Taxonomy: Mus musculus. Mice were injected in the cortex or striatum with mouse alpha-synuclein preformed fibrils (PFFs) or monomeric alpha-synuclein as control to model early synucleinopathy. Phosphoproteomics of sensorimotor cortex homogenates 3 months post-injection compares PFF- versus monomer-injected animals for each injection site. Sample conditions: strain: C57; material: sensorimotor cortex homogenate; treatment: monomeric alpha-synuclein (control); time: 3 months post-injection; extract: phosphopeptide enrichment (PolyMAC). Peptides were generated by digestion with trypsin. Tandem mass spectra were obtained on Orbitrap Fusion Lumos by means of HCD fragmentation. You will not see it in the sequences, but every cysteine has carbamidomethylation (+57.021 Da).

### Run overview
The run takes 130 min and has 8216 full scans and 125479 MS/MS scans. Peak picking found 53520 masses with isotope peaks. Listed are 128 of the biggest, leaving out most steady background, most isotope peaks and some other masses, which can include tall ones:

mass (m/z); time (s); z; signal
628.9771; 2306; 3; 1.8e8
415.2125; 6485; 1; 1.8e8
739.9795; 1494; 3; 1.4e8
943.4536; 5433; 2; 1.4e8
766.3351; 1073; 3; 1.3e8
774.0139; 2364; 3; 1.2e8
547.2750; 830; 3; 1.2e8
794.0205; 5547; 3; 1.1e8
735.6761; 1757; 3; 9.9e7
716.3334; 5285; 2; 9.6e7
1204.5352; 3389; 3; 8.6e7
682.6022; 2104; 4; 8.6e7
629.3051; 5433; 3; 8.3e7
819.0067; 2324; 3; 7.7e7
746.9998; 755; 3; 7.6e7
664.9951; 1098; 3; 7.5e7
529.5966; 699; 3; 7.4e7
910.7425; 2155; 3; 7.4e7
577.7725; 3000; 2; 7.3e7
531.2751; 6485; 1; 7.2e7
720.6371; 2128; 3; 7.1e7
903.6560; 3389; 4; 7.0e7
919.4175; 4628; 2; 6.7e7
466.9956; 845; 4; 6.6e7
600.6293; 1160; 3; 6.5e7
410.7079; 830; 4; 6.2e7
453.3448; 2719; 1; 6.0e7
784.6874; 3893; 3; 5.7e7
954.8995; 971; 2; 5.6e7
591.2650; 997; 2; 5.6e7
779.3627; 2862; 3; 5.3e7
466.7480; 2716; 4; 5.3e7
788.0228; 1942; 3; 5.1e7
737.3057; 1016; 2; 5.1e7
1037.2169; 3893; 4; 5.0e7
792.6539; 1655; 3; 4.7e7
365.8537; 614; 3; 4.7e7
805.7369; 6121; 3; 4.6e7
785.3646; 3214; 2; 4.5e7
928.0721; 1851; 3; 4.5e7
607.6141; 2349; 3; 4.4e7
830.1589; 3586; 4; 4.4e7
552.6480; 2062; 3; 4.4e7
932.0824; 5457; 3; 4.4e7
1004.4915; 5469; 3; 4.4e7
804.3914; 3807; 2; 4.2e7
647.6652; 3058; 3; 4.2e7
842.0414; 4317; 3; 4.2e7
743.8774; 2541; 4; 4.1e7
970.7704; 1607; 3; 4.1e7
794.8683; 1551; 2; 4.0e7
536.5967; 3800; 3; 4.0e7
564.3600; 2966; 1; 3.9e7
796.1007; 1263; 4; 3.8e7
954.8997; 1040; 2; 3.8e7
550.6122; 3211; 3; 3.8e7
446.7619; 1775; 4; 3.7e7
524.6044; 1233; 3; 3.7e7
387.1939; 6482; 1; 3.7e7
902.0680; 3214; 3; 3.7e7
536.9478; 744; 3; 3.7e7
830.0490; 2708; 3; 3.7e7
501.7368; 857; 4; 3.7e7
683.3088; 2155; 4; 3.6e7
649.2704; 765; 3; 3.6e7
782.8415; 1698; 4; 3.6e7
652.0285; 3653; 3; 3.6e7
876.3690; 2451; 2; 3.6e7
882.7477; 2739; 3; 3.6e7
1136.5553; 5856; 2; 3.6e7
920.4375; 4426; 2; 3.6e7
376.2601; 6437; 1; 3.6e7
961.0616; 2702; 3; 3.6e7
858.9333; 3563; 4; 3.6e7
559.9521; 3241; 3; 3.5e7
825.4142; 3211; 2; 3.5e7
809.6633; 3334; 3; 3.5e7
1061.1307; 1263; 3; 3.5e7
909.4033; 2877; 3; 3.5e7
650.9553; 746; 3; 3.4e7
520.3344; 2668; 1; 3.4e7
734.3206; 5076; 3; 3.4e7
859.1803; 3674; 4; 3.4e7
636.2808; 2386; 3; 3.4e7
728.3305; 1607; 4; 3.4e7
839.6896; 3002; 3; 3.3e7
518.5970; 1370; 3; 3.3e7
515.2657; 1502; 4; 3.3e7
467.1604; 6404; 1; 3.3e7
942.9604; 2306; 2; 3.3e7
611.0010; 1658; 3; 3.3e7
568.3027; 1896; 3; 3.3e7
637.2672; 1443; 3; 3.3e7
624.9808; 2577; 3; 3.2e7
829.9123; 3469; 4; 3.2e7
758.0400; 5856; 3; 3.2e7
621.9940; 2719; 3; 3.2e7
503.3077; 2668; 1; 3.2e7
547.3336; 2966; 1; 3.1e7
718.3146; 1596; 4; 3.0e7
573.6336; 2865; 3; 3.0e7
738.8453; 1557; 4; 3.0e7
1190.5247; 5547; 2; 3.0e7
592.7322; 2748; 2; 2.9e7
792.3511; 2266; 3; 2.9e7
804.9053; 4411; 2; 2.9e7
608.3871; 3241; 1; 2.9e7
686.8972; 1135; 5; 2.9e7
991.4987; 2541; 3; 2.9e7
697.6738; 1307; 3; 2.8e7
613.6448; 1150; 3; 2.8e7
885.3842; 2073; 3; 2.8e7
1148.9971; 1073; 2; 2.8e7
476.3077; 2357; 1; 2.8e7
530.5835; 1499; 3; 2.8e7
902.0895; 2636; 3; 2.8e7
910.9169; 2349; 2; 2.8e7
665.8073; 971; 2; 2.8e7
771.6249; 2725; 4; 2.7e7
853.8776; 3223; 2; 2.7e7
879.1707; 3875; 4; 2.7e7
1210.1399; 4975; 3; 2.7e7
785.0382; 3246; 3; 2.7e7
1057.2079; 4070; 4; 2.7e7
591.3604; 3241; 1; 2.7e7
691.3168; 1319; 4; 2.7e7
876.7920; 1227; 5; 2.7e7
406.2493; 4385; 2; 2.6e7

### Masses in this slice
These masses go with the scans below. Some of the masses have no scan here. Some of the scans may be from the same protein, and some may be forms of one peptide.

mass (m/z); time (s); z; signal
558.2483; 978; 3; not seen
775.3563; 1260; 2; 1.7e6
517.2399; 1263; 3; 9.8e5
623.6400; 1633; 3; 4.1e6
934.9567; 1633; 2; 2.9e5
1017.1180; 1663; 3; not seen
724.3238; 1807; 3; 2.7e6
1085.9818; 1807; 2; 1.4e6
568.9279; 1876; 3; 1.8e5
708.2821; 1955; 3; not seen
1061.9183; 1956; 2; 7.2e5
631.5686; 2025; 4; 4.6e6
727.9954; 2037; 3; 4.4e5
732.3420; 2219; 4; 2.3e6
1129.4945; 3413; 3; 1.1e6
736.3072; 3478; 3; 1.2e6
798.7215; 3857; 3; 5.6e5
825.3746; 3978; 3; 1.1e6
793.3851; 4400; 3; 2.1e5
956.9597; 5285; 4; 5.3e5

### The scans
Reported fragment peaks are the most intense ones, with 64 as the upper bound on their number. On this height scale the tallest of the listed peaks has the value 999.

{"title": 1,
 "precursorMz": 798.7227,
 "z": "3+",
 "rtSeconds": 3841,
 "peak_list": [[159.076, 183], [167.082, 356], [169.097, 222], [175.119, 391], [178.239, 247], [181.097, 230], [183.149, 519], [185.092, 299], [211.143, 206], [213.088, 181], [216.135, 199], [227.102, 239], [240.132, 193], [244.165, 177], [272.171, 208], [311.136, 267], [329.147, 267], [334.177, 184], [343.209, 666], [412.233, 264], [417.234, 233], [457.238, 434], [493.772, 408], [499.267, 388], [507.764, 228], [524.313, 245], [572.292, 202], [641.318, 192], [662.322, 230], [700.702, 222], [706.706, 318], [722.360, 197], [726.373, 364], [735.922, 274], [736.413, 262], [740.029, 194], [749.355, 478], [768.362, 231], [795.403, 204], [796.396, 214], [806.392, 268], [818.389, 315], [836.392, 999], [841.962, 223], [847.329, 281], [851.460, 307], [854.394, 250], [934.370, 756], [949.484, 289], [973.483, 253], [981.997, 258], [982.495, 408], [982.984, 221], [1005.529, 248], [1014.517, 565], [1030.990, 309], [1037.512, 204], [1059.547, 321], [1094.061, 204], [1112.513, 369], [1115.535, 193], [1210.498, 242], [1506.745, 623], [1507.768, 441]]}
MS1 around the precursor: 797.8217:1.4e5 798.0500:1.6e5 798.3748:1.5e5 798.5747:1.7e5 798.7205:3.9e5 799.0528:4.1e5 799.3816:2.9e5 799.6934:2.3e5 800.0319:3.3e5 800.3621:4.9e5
Proposed peptide: GLYPGSSKPSPIYISSYSS[+79.9663]PAR, 0.95
Source protein: Plakophilin-4 (Pkp4, Q68FH0)
Labelled peaks: 836.392: y8-H3PO4, 934.370: y8, 343.209: y3, 1506.745: y14-H3PO4, 749.355: y7-H3PO4, 457.238: int PGSSK, 982.495: y19-H3PO4^2 13C, 175.119: y1, 499.267: y5-H3PO4, 1112.513: y20^2, 1030.990: y19^2, 949.484: y9-H3PO4, 847.329: y7, 329.147: int PGSS, 412.233: y4-H3PO4, 981.997: y19-H3PO4^2, 1210.498: y10, 662.322: b7, 334.177: b3

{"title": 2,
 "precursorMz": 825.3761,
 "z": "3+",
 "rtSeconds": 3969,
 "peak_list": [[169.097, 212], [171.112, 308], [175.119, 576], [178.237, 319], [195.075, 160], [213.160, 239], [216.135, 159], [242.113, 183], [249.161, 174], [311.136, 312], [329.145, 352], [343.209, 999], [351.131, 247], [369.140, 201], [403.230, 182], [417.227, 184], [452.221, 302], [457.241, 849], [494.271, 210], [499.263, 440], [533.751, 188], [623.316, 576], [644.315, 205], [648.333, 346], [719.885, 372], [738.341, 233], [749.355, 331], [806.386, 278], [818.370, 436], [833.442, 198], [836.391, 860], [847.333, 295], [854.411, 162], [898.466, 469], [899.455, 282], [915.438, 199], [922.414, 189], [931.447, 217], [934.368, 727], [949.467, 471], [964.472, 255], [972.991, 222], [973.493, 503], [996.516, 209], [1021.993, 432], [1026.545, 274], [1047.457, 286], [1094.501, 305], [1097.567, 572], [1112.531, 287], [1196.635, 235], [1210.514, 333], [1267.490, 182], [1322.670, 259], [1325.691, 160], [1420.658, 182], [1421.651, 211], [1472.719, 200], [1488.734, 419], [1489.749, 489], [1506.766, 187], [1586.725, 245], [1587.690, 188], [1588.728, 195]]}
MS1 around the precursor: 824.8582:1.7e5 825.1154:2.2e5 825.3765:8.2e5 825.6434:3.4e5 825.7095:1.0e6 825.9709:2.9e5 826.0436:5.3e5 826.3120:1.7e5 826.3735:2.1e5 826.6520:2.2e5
Proposed peptide: GLYPGSSKPS[+79.9663]PIYISSYSS[+79.9663]PAR, 0.40; GLYPGS[+79.9663]SKPSPIYISSYSS[+79.9663]PAR, 0.20; GLYPGSS[+79.9663]KPSPIYISSYSS[+79.9663]PAR, 0.15; GLYPGSSKPS[+79.9663]PIYISSYS[+79.9663]SPAR, 0.10
Localization is not certain.
Source protein: Plakophilin-4 (Pkp4, Q68FH0)
Labelled peaks for the first candidate: 343.209: y3, 836.391: y8-H3PO4, 457.241: int PGSSK, 934.368: y8, 175.119: y1, 949.467: y9-H3PO4, 499.263: y5-H3PO4, 1021.993: y19-H3PO4^2, 329.145: int PGSS, 1210.514: y10, 749.355: y7-H3PO4, 171.112: b2, 847.333: y7, 1112.531: y10-H3PO4, 1047.457: y9, 1322.670: y12-H3PO4, 1586.725: y14-H3PO4, 1421.651: y12 13C, 644.315: b7-H2O, 242.113: int PGS, 1420.658: y12
Probable second peptide in the scan: LVLEVAQHLGESTVR/2 at m/z 825.97, with 213.160: b2, 648.333: y6, 1097.567: y10, 1196.635: y11, 1325.691: y12

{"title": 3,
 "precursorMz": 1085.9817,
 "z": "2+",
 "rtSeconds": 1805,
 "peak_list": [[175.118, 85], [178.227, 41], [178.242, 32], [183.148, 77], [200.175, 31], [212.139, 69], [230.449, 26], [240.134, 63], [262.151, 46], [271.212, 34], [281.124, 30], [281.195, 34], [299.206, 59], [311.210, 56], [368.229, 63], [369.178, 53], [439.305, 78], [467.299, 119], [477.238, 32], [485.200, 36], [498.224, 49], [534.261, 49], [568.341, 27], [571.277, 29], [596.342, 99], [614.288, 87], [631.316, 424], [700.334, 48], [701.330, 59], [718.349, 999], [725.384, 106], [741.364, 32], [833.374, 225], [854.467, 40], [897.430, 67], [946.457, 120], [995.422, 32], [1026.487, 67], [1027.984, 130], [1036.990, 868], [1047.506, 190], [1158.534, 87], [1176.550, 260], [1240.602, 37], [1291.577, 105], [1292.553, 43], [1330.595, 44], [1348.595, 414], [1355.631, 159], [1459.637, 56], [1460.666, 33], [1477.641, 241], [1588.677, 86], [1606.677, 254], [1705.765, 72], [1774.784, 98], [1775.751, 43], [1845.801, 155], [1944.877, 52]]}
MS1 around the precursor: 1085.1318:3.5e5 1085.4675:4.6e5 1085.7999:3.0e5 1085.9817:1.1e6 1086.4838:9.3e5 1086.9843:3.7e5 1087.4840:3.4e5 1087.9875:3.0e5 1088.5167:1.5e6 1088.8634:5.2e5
Proposed peptide: KVAS[+79.9663]VEEGDETLDSPGSQSR, 0.99
Source protein: 1-phosphatidylinositol 4,5-bisphosphate phosphodiesterase eta-2 (Plch2, A2AP18)
Labelled peaks: 718.349: y7, 1036.990: precursor-H3PO4^2, 631.316: y6, 1348.595: y13, 1176.550: y11, 1606.677: y15, 1477.641: y14, 833.374: y8, 1047.506: y10, 1355.631: b13-H3PO4, 1845.801: y18-H3PO4, 946.457: y9, 467.299: b5-H3PO4, 725.384: b7-H3PO4, 1291.577: y12, 596.342: b6-H3PO4, 1774.784: y17-H3PO4, 614.288: y6-NH3, 1158.534: y11-H2O, 1588.677: y15-H2O, 175.118: y1, 1705.765: y16, 897.430: b9-H3PO4, 368.229: b4-H3PO4, 299.206: b3, 1459.637: y14-H2O, 1944.877: y19-H3PO4, 534.261: y5, 700.334: y7-H2O, 262.151: y2, 1330.595: y13-H2O, 1240.602: b12-H3PO4, 271.212: a3, 281.195: b3-H2O, 477.238: y4, 200.175: a2

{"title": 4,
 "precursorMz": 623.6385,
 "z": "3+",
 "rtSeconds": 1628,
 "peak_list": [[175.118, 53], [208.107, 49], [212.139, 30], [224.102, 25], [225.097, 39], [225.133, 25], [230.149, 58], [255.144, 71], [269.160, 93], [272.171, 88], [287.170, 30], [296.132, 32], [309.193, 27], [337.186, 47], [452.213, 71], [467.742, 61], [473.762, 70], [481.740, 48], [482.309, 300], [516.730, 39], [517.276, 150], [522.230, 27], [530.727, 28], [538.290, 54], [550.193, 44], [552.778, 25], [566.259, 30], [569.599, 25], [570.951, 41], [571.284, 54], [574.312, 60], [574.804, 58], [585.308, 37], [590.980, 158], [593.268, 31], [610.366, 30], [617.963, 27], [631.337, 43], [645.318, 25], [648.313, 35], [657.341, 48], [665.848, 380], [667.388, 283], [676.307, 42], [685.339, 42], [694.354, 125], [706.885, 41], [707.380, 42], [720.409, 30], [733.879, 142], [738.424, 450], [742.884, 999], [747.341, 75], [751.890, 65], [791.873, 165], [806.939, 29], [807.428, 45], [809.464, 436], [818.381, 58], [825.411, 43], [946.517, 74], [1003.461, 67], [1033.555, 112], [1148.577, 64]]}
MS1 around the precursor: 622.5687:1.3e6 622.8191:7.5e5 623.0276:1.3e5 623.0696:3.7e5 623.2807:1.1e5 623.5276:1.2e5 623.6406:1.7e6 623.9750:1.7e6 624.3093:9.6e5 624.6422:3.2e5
Proposed peptide: GTKPGS[+79.9663]LDSHAAGQPLPR, 0.99
Source protein: 1-phosphatidylinositol 4,5-bisphosphate phosphodiesterase eta-2 (Plch2, A2AP18)
Labelled peaks: 742.884: y15-H3PO4^2, 738.424: y7, 809.464: y8, 665.848: y13-H3PO4^2, 482.309: y4, 667.388: y6, 791.873: y15^2, 590.980: precursor-H3PO4^3, 517.276: y10^2, 694.354: y14-H3PO4^2, 1033.555: y10, 269.160: b3-H2O, 272.171: y2, 946.517: y9, 255.144: y2-NH3, 473.762: y9^2, 1148.577: y11, 230.149: int TK, 574.804: y11^2, 571.284: y16^3 13C, 175.118: y1, 481.740: b10-H3PO4^2, 550.193: int PGS[+79.9663]LD, 825.411: b9-H3PO4, 631.337: y12^2, 570.951: y16^3, 225.097: int SH, 296.132: int SHA, 287.170: b3, 610.366: y5, 212.139: int TK-H2O, 806.939: y16-H3PO4^2, 530.727: b10^2, 617.963: precursor-NH3^3, 645.318: b14-H3PO4^2, 552.778: b12-H3PO4^2

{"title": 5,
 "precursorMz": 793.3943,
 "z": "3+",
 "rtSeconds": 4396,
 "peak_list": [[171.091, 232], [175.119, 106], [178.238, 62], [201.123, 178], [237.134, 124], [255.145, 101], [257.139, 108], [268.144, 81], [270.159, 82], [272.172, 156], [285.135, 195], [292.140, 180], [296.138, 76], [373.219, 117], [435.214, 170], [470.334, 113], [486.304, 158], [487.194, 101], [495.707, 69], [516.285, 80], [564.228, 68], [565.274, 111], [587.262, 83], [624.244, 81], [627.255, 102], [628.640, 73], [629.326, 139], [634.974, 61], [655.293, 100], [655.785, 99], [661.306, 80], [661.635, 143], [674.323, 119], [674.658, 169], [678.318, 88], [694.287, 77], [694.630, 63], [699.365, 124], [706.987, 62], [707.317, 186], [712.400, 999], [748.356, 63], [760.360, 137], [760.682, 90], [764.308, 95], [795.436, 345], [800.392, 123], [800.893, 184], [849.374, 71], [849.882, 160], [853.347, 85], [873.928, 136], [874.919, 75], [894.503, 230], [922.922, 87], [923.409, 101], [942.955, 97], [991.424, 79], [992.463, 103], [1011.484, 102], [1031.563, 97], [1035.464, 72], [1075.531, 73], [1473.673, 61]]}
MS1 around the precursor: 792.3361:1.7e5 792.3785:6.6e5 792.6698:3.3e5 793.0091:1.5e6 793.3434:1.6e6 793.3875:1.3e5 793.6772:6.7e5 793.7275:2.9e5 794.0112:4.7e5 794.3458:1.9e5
Proposed peptide: no reliable match

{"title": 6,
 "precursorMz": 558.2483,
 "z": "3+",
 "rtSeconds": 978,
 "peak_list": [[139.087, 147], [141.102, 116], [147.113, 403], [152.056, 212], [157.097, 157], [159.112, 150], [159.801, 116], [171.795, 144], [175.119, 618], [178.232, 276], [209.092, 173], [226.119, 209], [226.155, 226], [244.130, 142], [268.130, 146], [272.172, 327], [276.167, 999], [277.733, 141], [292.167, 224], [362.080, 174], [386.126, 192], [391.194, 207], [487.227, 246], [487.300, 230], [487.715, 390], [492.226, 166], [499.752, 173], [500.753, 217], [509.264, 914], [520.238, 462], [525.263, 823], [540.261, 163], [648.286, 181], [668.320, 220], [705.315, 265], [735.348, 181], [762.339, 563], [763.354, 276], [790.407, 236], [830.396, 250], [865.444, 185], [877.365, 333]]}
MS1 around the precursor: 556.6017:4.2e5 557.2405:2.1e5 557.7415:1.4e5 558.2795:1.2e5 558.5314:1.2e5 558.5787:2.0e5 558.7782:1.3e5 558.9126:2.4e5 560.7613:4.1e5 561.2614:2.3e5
Proposed peptide: YKQLS[+79.9663]PNGGQEDTR, 0.99
Source protein: C-Jun-amino-terminal kinase-interacting protein 3 (Mapk8ip3, Q9ESN9)
Labelled peaks: 276.167: y2, 175.119: y1, 762.339: y7, 520.238: y4, 705.315: y6, 487.227: y9^2, 292.167: b2, 391.194: y3, 648.286: y5

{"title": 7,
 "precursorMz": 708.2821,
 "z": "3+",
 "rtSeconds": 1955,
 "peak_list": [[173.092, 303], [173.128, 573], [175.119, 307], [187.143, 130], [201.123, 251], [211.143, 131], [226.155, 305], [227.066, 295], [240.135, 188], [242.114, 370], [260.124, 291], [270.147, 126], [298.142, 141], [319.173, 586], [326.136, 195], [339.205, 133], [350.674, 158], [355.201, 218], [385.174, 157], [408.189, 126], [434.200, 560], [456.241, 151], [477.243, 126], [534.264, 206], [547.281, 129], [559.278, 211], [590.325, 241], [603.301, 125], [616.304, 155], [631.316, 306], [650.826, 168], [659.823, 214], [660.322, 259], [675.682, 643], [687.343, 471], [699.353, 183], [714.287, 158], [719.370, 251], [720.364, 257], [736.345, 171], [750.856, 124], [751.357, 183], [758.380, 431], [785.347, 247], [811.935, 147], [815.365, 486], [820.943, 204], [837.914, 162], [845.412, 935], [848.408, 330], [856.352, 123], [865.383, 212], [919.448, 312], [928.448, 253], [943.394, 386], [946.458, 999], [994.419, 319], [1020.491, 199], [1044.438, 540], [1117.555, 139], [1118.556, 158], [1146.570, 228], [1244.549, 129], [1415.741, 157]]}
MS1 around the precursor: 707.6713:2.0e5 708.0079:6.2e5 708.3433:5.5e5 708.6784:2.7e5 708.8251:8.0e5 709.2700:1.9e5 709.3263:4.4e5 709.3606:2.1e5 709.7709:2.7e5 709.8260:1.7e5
Compared with scan 3, this peptide measures about 48.12 Da lighter. Shared peaks include that scan's y1, y4, y5 and y6.
Proposed peptide: VAS[+79.9663]VEEGDETLDS[+79.9663]PGSQSR, 0.60; VASVEEGDET[+79.9663]LDS[+79.9663]PGSQSR, 0.30
Localization is not certain.
Source protein: 1-phosphatidylinositol 4,5-bisphosphate phosphodiesterase eta-2 (Plch2, A2AP18)
Labelled peaks for the first candidate: 815.365: y8-H3PO4, 175.119: y1, 631.316: y6, 928.448: y9-H3PO4, 534.264: y5, 240.135: b3-H3PO4, 350.674: y7-H3PO4^2, 339.205: b4-H3PO4, 477.243: y4, 408.189: y8-H3PO4^2

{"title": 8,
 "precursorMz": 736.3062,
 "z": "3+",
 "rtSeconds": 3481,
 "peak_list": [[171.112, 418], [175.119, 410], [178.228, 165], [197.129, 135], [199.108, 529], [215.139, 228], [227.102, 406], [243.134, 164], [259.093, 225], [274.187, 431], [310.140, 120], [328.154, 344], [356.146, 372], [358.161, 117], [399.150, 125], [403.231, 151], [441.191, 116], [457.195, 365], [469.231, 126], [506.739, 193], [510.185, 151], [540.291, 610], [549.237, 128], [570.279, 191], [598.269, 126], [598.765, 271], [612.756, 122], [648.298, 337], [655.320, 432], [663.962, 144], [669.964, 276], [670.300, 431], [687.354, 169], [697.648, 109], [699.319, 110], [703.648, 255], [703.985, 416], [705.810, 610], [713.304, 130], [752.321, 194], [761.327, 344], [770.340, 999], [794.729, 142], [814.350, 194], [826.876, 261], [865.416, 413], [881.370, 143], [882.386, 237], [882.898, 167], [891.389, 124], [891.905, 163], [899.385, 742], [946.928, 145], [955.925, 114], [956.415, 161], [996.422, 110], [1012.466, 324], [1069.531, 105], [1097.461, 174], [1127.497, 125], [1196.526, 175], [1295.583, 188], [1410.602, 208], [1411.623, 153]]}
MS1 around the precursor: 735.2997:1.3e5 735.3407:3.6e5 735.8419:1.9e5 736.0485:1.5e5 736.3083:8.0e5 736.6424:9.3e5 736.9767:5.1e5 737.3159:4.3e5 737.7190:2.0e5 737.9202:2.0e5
Proposed peptide: TPEELEDVS[+79.9663]DLEDDHEVR, 0.98
Source protein: Catenin alpha-3 (Ctnna3, Q65CL1)
Labelled peaks: 770.340: y6, 899.385: y7, 705.810: y12-H3PO4^2, 540.291: y4, 199.108: b2, 655.320: y5, 274.187: y2, 171.112: a2, 703.985: precursor-H3PO4^3 13C, 175.119: y1, 227.102: int PE, 356.146: int PEE, 457.195: b4, 328.154: b3, 648.298: y11-H3PO4^2, 1012.466: y8, 598.765: y10-H3PO4^2, 826.876: y14-H3PO4^2, 703.648: precursor-H3PO4^3, 215.139: int EL-CO, 259.093: int EE, 1410.602: y12-H3PO4, 814.350: b7, 506.739: y8^2, 570.279: b5, 1295.583: y11-H3PO4, 1196.526: y10-H3PO4, 1097.461: b10-H3PO4, 243.134: int EL, 403.231: y3, 881.370: y7-H2O, 713.304: int PEELED, 469.231: int PEEL, 598.269: int PEELE, 1127.497: y9, 891.389: y15-H3PO4^2, 310.140: b3-H2O, 358.161: int LED, 441.191: y7-H2O^2, 955.925: y16-H3PO4^2, 699.319: b6

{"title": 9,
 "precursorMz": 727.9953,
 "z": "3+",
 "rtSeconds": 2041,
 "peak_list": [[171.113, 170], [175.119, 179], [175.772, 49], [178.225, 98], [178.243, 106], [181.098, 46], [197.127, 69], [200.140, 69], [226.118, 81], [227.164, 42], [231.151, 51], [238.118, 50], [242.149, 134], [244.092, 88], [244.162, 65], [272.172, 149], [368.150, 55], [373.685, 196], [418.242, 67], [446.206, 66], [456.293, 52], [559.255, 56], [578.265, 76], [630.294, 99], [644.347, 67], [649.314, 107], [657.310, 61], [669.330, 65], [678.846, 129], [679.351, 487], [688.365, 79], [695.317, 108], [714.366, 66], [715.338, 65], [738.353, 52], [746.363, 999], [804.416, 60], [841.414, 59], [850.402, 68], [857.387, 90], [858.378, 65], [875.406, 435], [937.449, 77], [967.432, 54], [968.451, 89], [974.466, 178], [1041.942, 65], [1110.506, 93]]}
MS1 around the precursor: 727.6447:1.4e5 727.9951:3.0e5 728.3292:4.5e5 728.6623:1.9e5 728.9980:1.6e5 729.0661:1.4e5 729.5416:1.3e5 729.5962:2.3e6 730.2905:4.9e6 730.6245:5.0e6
Proposed peptide: VAAMKS[+79.9663]PEADQVEPACGVSR, 0.99
Source protein: Protein FAM110B (Fam110b, Q8C739)
Labelled peaks: 746.363: y7, 875.406: y8, 373.685: y7^2, 175.119: y1, 974.466: y9, 171.113: b2, 242.149: b3, 649.314: y6, 1110.506: b11-H3PO4, 857.387: y8-H2O, 244.092: int DQ, 578.265: y5, 418.242: y4, 1041.942: y19^2, 858.378: y8-NH3

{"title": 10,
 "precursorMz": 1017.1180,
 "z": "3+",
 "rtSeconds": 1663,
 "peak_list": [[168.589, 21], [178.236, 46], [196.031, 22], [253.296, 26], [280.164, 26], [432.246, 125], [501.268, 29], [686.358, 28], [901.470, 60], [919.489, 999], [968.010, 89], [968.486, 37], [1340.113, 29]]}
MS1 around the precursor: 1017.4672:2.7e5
Proposed peptide: AASSFIPYCS[+79.9663]M[+15.9949]AQAQLCFHGHRDAVK picked at isotope +1, 0.15; AAS[+79.9663]SFIPYCSM[+15.9949]AQAQLCFHGHRDAVK picked at isotope +1, 0.10; AASS[+79.9663]FIPYCSM[+15.9949]AQAQLCFHGHRDAVK picked at isotope +1, 0.10; AASSFIPY[+79.9663]CSM[+15.9949]AQAQLCFHGHRDAVK picked at isotope +1, 0.05
Localization is not certain.
Source protein: C-Jun-amino-terminal kinase-interacting protein 3 (Mapk8ip3, Q9ESN9), if the peptide is right
Labelled peaks for the first candidate: 919.489: y8, 432.246: y4, 901.470: y8-H2O

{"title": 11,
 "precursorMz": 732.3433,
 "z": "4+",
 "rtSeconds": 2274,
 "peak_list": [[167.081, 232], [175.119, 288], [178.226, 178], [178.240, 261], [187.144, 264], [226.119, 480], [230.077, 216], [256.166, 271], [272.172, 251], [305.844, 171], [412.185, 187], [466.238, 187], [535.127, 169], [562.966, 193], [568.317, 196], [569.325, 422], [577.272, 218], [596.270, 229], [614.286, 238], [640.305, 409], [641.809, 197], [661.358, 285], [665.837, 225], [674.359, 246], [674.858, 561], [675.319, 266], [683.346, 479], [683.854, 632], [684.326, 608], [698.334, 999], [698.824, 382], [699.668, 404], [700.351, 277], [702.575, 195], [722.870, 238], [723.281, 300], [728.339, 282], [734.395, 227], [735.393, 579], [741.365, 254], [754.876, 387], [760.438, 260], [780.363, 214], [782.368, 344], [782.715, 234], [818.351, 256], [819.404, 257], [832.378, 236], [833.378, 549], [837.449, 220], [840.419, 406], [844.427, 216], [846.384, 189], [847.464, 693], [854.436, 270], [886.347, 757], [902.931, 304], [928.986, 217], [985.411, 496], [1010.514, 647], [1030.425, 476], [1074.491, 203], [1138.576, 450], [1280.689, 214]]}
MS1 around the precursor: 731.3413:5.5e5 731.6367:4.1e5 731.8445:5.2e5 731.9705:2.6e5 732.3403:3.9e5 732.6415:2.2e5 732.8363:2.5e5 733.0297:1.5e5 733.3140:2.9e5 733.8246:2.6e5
Proposed peptide: ANKTS[+79.9663]PTSGEGTRPGGIIHVYGDDSSDK, 0.50; ANKTSPTS[+79.9663]GEGTRPGGIIHVYGDDSSDK, 0.15; ANKTSPTSGEGT[+79.9663]RPGGIIHVYGDDSSDK, 0.10; ANKT[+79.9663]SPTSGEGTRPGGIIHVYGDDSSDK, 0.10
Localization is not certain.
Source protein: C-Jun-amino-terminal kinase-interacting protein 3 (Mapk8ip3, Q9ESN9)
Labelled peaks for the first candidate: 886.347: y8, 985.411: y9, 782.368: y23^3, 902.931: b18^2, 723.281: y7, 780.363: y15^2, 846.384: b17^2

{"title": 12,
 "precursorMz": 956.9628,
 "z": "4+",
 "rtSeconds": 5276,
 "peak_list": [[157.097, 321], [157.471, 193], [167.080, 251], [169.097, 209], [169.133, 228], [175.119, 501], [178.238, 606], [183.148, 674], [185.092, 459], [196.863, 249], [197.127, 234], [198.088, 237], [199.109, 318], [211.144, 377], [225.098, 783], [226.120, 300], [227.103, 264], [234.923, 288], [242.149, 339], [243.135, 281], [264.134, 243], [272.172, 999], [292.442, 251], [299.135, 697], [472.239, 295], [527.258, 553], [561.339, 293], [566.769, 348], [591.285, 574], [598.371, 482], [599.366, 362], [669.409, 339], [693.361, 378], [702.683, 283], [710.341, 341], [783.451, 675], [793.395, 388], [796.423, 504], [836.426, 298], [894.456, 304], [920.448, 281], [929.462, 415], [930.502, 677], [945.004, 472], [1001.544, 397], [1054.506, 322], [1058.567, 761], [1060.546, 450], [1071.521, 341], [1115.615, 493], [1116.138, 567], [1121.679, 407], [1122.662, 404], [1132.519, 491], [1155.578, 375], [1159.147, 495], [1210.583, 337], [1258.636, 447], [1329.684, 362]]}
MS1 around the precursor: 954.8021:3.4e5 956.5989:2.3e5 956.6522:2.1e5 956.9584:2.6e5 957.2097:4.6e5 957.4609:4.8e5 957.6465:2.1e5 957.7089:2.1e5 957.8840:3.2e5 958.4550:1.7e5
Proposed peptide: no peptide assigned

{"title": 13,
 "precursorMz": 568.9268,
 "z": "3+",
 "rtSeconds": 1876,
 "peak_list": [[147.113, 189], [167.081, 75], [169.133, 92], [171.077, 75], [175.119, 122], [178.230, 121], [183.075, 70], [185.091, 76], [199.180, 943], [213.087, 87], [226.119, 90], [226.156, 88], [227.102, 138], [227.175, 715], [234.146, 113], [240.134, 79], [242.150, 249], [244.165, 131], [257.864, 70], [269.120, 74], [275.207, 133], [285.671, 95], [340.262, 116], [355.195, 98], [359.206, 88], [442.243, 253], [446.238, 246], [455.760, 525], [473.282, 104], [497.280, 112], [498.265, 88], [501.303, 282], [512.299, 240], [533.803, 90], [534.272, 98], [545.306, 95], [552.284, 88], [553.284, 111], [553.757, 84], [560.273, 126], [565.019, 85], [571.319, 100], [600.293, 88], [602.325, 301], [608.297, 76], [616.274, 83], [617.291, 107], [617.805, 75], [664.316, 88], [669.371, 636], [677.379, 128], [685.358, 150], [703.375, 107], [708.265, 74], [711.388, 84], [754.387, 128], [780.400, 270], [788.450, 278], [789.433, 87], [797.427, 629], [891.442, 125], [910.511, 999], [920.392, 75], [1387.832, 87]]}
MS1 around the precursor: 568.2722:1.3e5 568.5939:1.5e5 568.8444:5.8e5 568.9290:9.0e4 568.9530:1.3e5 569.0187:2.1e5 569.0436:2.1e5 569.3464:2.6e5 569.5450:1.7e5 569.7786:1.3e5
Proposed peptide: AQS[+79.9663]PSYVTSTGVSPSR picked at isotope +1, 0.70; AQSPS[+79.9663]YVTSTGVSPSR picked at isotope +1, 0.15
Localization is not certain.
Source protein: Plakophilin-4 (Pkp4, Q68FH0)
Labelled peaks for the first candidate: 602.325: y6, 446.238: y4, 685.358: y7-H2O, 891.442: y9, 175.119: y1, 703.375: y7, 545.306: y5, 359.206: y3, 616.274: b6-H3PO4, 269.120: b3-H3PO4, 183.075: b2-NH3

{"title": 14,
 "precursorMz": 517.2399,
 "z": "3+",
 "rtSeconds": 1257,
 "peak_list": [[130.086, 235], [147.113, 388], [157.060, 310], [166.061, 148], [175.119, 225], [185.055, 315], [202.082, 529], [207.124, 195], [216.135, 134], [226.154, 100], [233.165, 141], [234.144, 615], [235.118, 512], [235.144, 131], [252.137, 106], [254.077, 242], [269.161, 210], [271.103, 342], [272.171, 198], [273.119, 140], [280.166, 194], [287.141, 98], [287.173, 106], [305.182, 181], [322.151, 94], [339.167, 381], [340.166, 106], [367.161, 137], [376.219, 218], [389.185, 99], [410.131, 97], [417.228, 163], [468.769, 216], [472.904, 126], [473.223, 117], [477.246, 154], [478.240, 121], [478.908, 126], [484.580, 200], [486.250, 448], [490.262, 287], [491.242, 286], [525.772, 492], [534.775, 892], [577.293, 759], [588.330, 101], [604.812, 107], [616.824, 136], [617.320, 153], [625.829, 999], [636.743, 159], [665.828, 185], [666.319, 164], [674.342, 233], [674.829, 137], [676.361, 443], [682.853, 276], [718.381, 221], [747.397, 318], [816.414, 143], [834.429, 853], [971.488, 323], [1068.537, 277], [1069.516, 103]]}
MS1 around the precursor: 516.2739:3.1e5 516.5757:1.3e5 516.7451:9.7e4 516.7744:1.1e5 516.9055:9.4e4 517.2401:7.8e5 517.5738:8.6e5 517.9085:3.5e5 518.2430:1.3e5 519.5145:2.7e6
Proposed peptide: SNS[+79.9663]LPHSAVSNAASK, 0.99
Source protein: WD repeat-containing protein 20 (Wdr20, Q9D5R2)
Labelled peaks: 625.829: y13-H3PO4^2, 534.775: y11^2, 834.429: y9, 577.293: y6, 234.144: y2, 202.082: b2, 235.118: int PH, 525.772: y11-H2O^2, 486.250: y10^2, 676.361: y7, 147.113: y1, 271.103: b3-H3PO4, 971.488: y10, 747.397: y8, 185.055: b2-NH3, 490.262: y5, 1068.537: y11, 682.853: y14-H3PO4^2, 130.086: y1-NH3, 376.219: y4, 484.580: precursor-H3PO4^3, 207.124: int PH-CO, 305.182: y3, 477.246: y10-H2O^2, 816.414: y9-H2O, 273.119: int SNA, 216.135: y2-H2O, 287.173: y3-H2O, 322.151: int PHS

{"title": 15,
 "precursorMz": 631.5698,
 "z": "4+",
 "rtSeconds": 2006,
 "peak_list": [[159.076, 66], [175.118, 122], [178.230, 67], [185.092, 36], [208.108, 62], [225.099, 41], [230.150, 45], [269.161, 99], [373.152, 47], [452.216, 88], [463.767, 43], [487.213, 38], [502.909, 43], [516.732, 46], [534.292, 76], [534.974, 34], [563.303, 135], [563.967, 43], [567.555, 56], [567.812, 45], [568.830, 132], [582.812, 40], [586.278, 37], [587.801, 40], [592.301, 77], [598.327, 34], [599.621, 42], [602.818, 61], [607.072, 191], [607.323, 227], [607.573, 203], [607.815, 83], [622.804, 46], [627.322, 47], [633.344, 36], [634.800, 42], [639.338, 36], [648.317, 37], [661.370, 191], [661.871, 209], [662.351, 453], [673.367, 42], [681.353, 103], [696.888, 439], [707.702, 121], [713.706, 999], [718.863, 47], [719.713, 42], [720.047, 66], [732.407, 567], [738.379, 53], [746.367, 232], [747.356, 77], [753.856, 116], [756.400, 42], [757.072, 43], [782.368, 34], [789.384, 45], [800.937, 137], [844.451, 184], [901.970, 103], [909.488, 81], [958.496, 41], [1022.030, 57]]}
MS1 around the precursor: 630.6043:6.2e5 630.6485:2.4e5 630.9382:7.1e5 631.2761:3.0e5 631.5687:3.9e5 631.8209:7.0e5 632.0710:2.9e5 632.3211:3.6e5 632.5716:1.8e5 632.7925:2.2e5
Compared with scan 4, this peptide measures about 654.36 Da heavier. Shared peaks include that scan's y1. Moved by the same mass, divided by the ion's charge: scan 4's y9^2 to 800.937 (y15^2 here), y10^2 to 844.451 (y16^2 here), y11^2 to 901.970 (y17^2 here), y12^2 to 958.496 (y18^2 here).
Proposed peptide: GTKPGS[+79.9663]LDSHAAGQPLPRPSVSQR, 0.80; GT[+79.9663]KPGSLDSHAAGQPLPRPSVSQR, 0.20
Localization is not certain.
Source protein: 1-phosphatidylinositol 4,5-bisphosphate phosphodiesterase eta-2 (Plch2, A2AP18)
Labelled peaks for the first candidate: 732.407: y14^2, 696.888: y13^2, 746.367: y21^3, 607.323: precursor-H3PO4^4 13C, 661.871: y12^2 13C, 607.573: precursor-H3PO4^4 13C2, 607.072: precursor-H3PO4^4, 661.370: y12^2, 844.451: y16^2, 800.937: y15^2, 563.303: y16^3, 568.830: y10^2, 175.118: y1, 901.970: y17^2, 269.161: b3-H2O, 909.488: y8-NH3, 534.292: y15^3, 159.076: b2, 738.379: b8-H3PO4, 230.150: int TK, 463.767: y8^2, 673.367: y6, 225.099: int SH, 958.496: y18^2, 639.338: y18^3, 185.092: int PS

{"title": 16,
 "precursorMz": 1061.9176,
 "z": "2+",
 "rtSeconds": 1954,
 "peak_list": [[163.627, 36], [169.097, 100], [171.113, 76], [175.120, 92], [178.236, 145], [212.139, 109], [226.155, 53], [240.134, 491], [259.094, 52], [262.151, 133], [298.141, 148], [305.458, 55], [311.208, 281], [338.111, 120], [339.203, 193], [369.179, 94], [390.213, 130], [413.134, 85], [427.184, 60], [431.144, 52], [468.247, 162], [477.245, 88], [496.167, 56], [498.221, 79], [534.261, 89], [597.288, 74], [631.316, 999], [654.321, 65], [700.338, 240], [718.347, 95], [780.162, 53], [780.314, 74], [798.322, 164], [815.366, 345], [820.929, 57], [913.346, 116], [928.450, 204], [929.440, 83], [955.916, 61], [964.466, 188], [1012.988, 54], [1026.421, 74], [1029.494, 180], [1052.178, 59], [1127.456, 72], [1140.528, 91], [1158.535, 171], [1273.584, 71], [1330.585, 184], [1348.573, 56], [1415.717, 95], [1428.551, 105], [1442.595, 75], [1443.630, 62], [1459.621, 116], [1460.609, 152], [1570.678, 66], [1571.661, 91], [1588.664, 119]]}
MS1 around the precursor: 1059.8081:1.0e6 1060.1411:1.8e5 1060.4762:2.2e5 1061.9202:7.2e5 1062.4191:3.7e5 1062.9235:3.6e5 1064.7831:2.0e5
Against scan 3, this peptide measures about 48.13 Da lighter. The peaks in common include scan 3's y1, y2, y4, y5 and y6.
Proposed peptide: VAS[+79.9663]VEEGDETLDS[+79.9663]PGSQSR, 0.99
Source protein: 1-phosphatidylinositol 4,5-bisphosphate phosphodiesterase eta-2 (Plch2, A2AP18)
Labelled peaks: 631.316: y6, 240.134: b3-H3PO4, 815.366: y8-H3PO4, 700.338: y7-H3PO4, 928.450: y9-H3PO4, 339.203: b4-H3PO4, 1330.585: y13-H3PO4, 1029.494: y10-H3PO4, 1158.535: y11-H3PO4, 798.322: y7, 468.247: b5-H3PO4, 262.151: y2, 390.213: y3, 338.111: b3, 1588.664: y15-H3PO4, 1459.621: y14-H3PO4, 913.346: y8, 1428.551: y13, 175.120: y1, 534.261: y5, 477.245: y4, 171.113: b2, 1026.421: y9, 780.314: y7-H2O, 597.288: b6-H3PO4, 1127.456: y10, 1273.584: y12-H3PO4, 654.321: b7-H3PO4, 431.144: int EEGD, 259.094: int EE

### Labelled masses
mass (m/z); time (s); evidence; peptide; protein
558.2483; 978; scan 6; YKQLS[+79.9663]PNGGQEDTR; Mapk8ip3
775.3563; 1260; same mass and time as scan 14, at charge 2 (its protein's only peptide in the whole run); SNS[+79.9663]LPHSAVSNAASK; Wdr20 (rests on one peptide)
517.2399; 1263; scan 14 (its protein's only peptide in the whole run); SNS[+79.9663]LPHSAVSNAASK; Wdr20 (rests on one peptide)
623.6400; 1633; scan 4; GTKPGS[+79.9663]LDSHAAGQPLPR; Plch2
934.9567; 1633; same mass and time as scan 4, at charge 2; GTKPGS[+79.9663]LDSHAAGQPLPR; Plch2
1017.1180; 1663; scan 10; AASSFIPYCS[+79.9663]M[+15.9949]AQAQLCFHGHRDAVK picked at isotope +1 (only a guess); Mapk8ip3, if the peptide is right
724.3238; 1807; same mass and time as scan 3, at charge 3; KVAS[+79.9663]VEEGDETLDSPGSQSR; Plch2
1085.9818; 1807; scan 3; KVAS[+79.9663]VEEGDETLDSPGSQSR; Plch2
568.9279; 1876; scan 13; AQS[+79.9663]PSYVTSTGVSPSR picked at isotope +1 (site uncertain); Pkp4
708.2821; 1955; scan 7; VAS[+79.9663]VEEGDETLDS[+79.9663]PGSQSR (site uncertain); Plch2
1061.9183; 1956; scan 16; VAS[+79.9663]VEEGDETLDS[+79.9663]PGSQSR; Plch2
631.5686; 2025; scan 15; GTKPGS[+79.9663]LDSHAAGQPLPRPSVSQR (site uncertain); Plch2
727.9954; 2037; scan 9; VAAMKS[+79.9663]PEADQVEPACGVSR; Fam110b
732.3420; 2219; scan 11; ANKTS[+79.9663]PTSGEGTRPGGIIHVYGDDSSDK (site uncertain); Mapk8ip3
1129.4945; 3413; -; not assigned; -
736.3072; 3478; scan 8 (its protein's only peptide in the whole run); TPEELEDVS[+79.9663]DLEDDHEVR; Ctnna3 (rests on one peptide)
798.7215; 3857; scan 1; GLYPGSSKPSPIYISSYSS[+79.9663]PAR; Pkp4
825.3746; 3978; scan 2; GLYPGSSKPS[+79.9663]PIYISSYSS[+79.9663]PAR (site uncertain); Pkp4
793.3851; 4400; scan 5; not assigned; -
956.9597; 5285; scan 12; not assigned; -

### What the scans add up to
- Scans 1, 2 and 13: 2 peptides of Plakophilin-4 (Pkp4, Q68FH0). These scans cover residues 218-233 and 1081-1102 of its 1190 residues.
- Scans 3, 4, 7, 15 and 16: 4 peptides of 1-phosphatidylinositol 4,5-bisphosphate phosphodiesterase eta-2 (Plch2, A2AP18). These scans cover residues 673-692 and 982-1005 of its 1501 residues.
- Scans 6 and 11: 2 peptides of C-Jun-amino-terminal kinase-interacting protein 3 (Mapk8ip3, Q9ESN9). These scans cover residues 673-686 and 1188-1215 of its 1337 residues. Scan 10 may belong here too.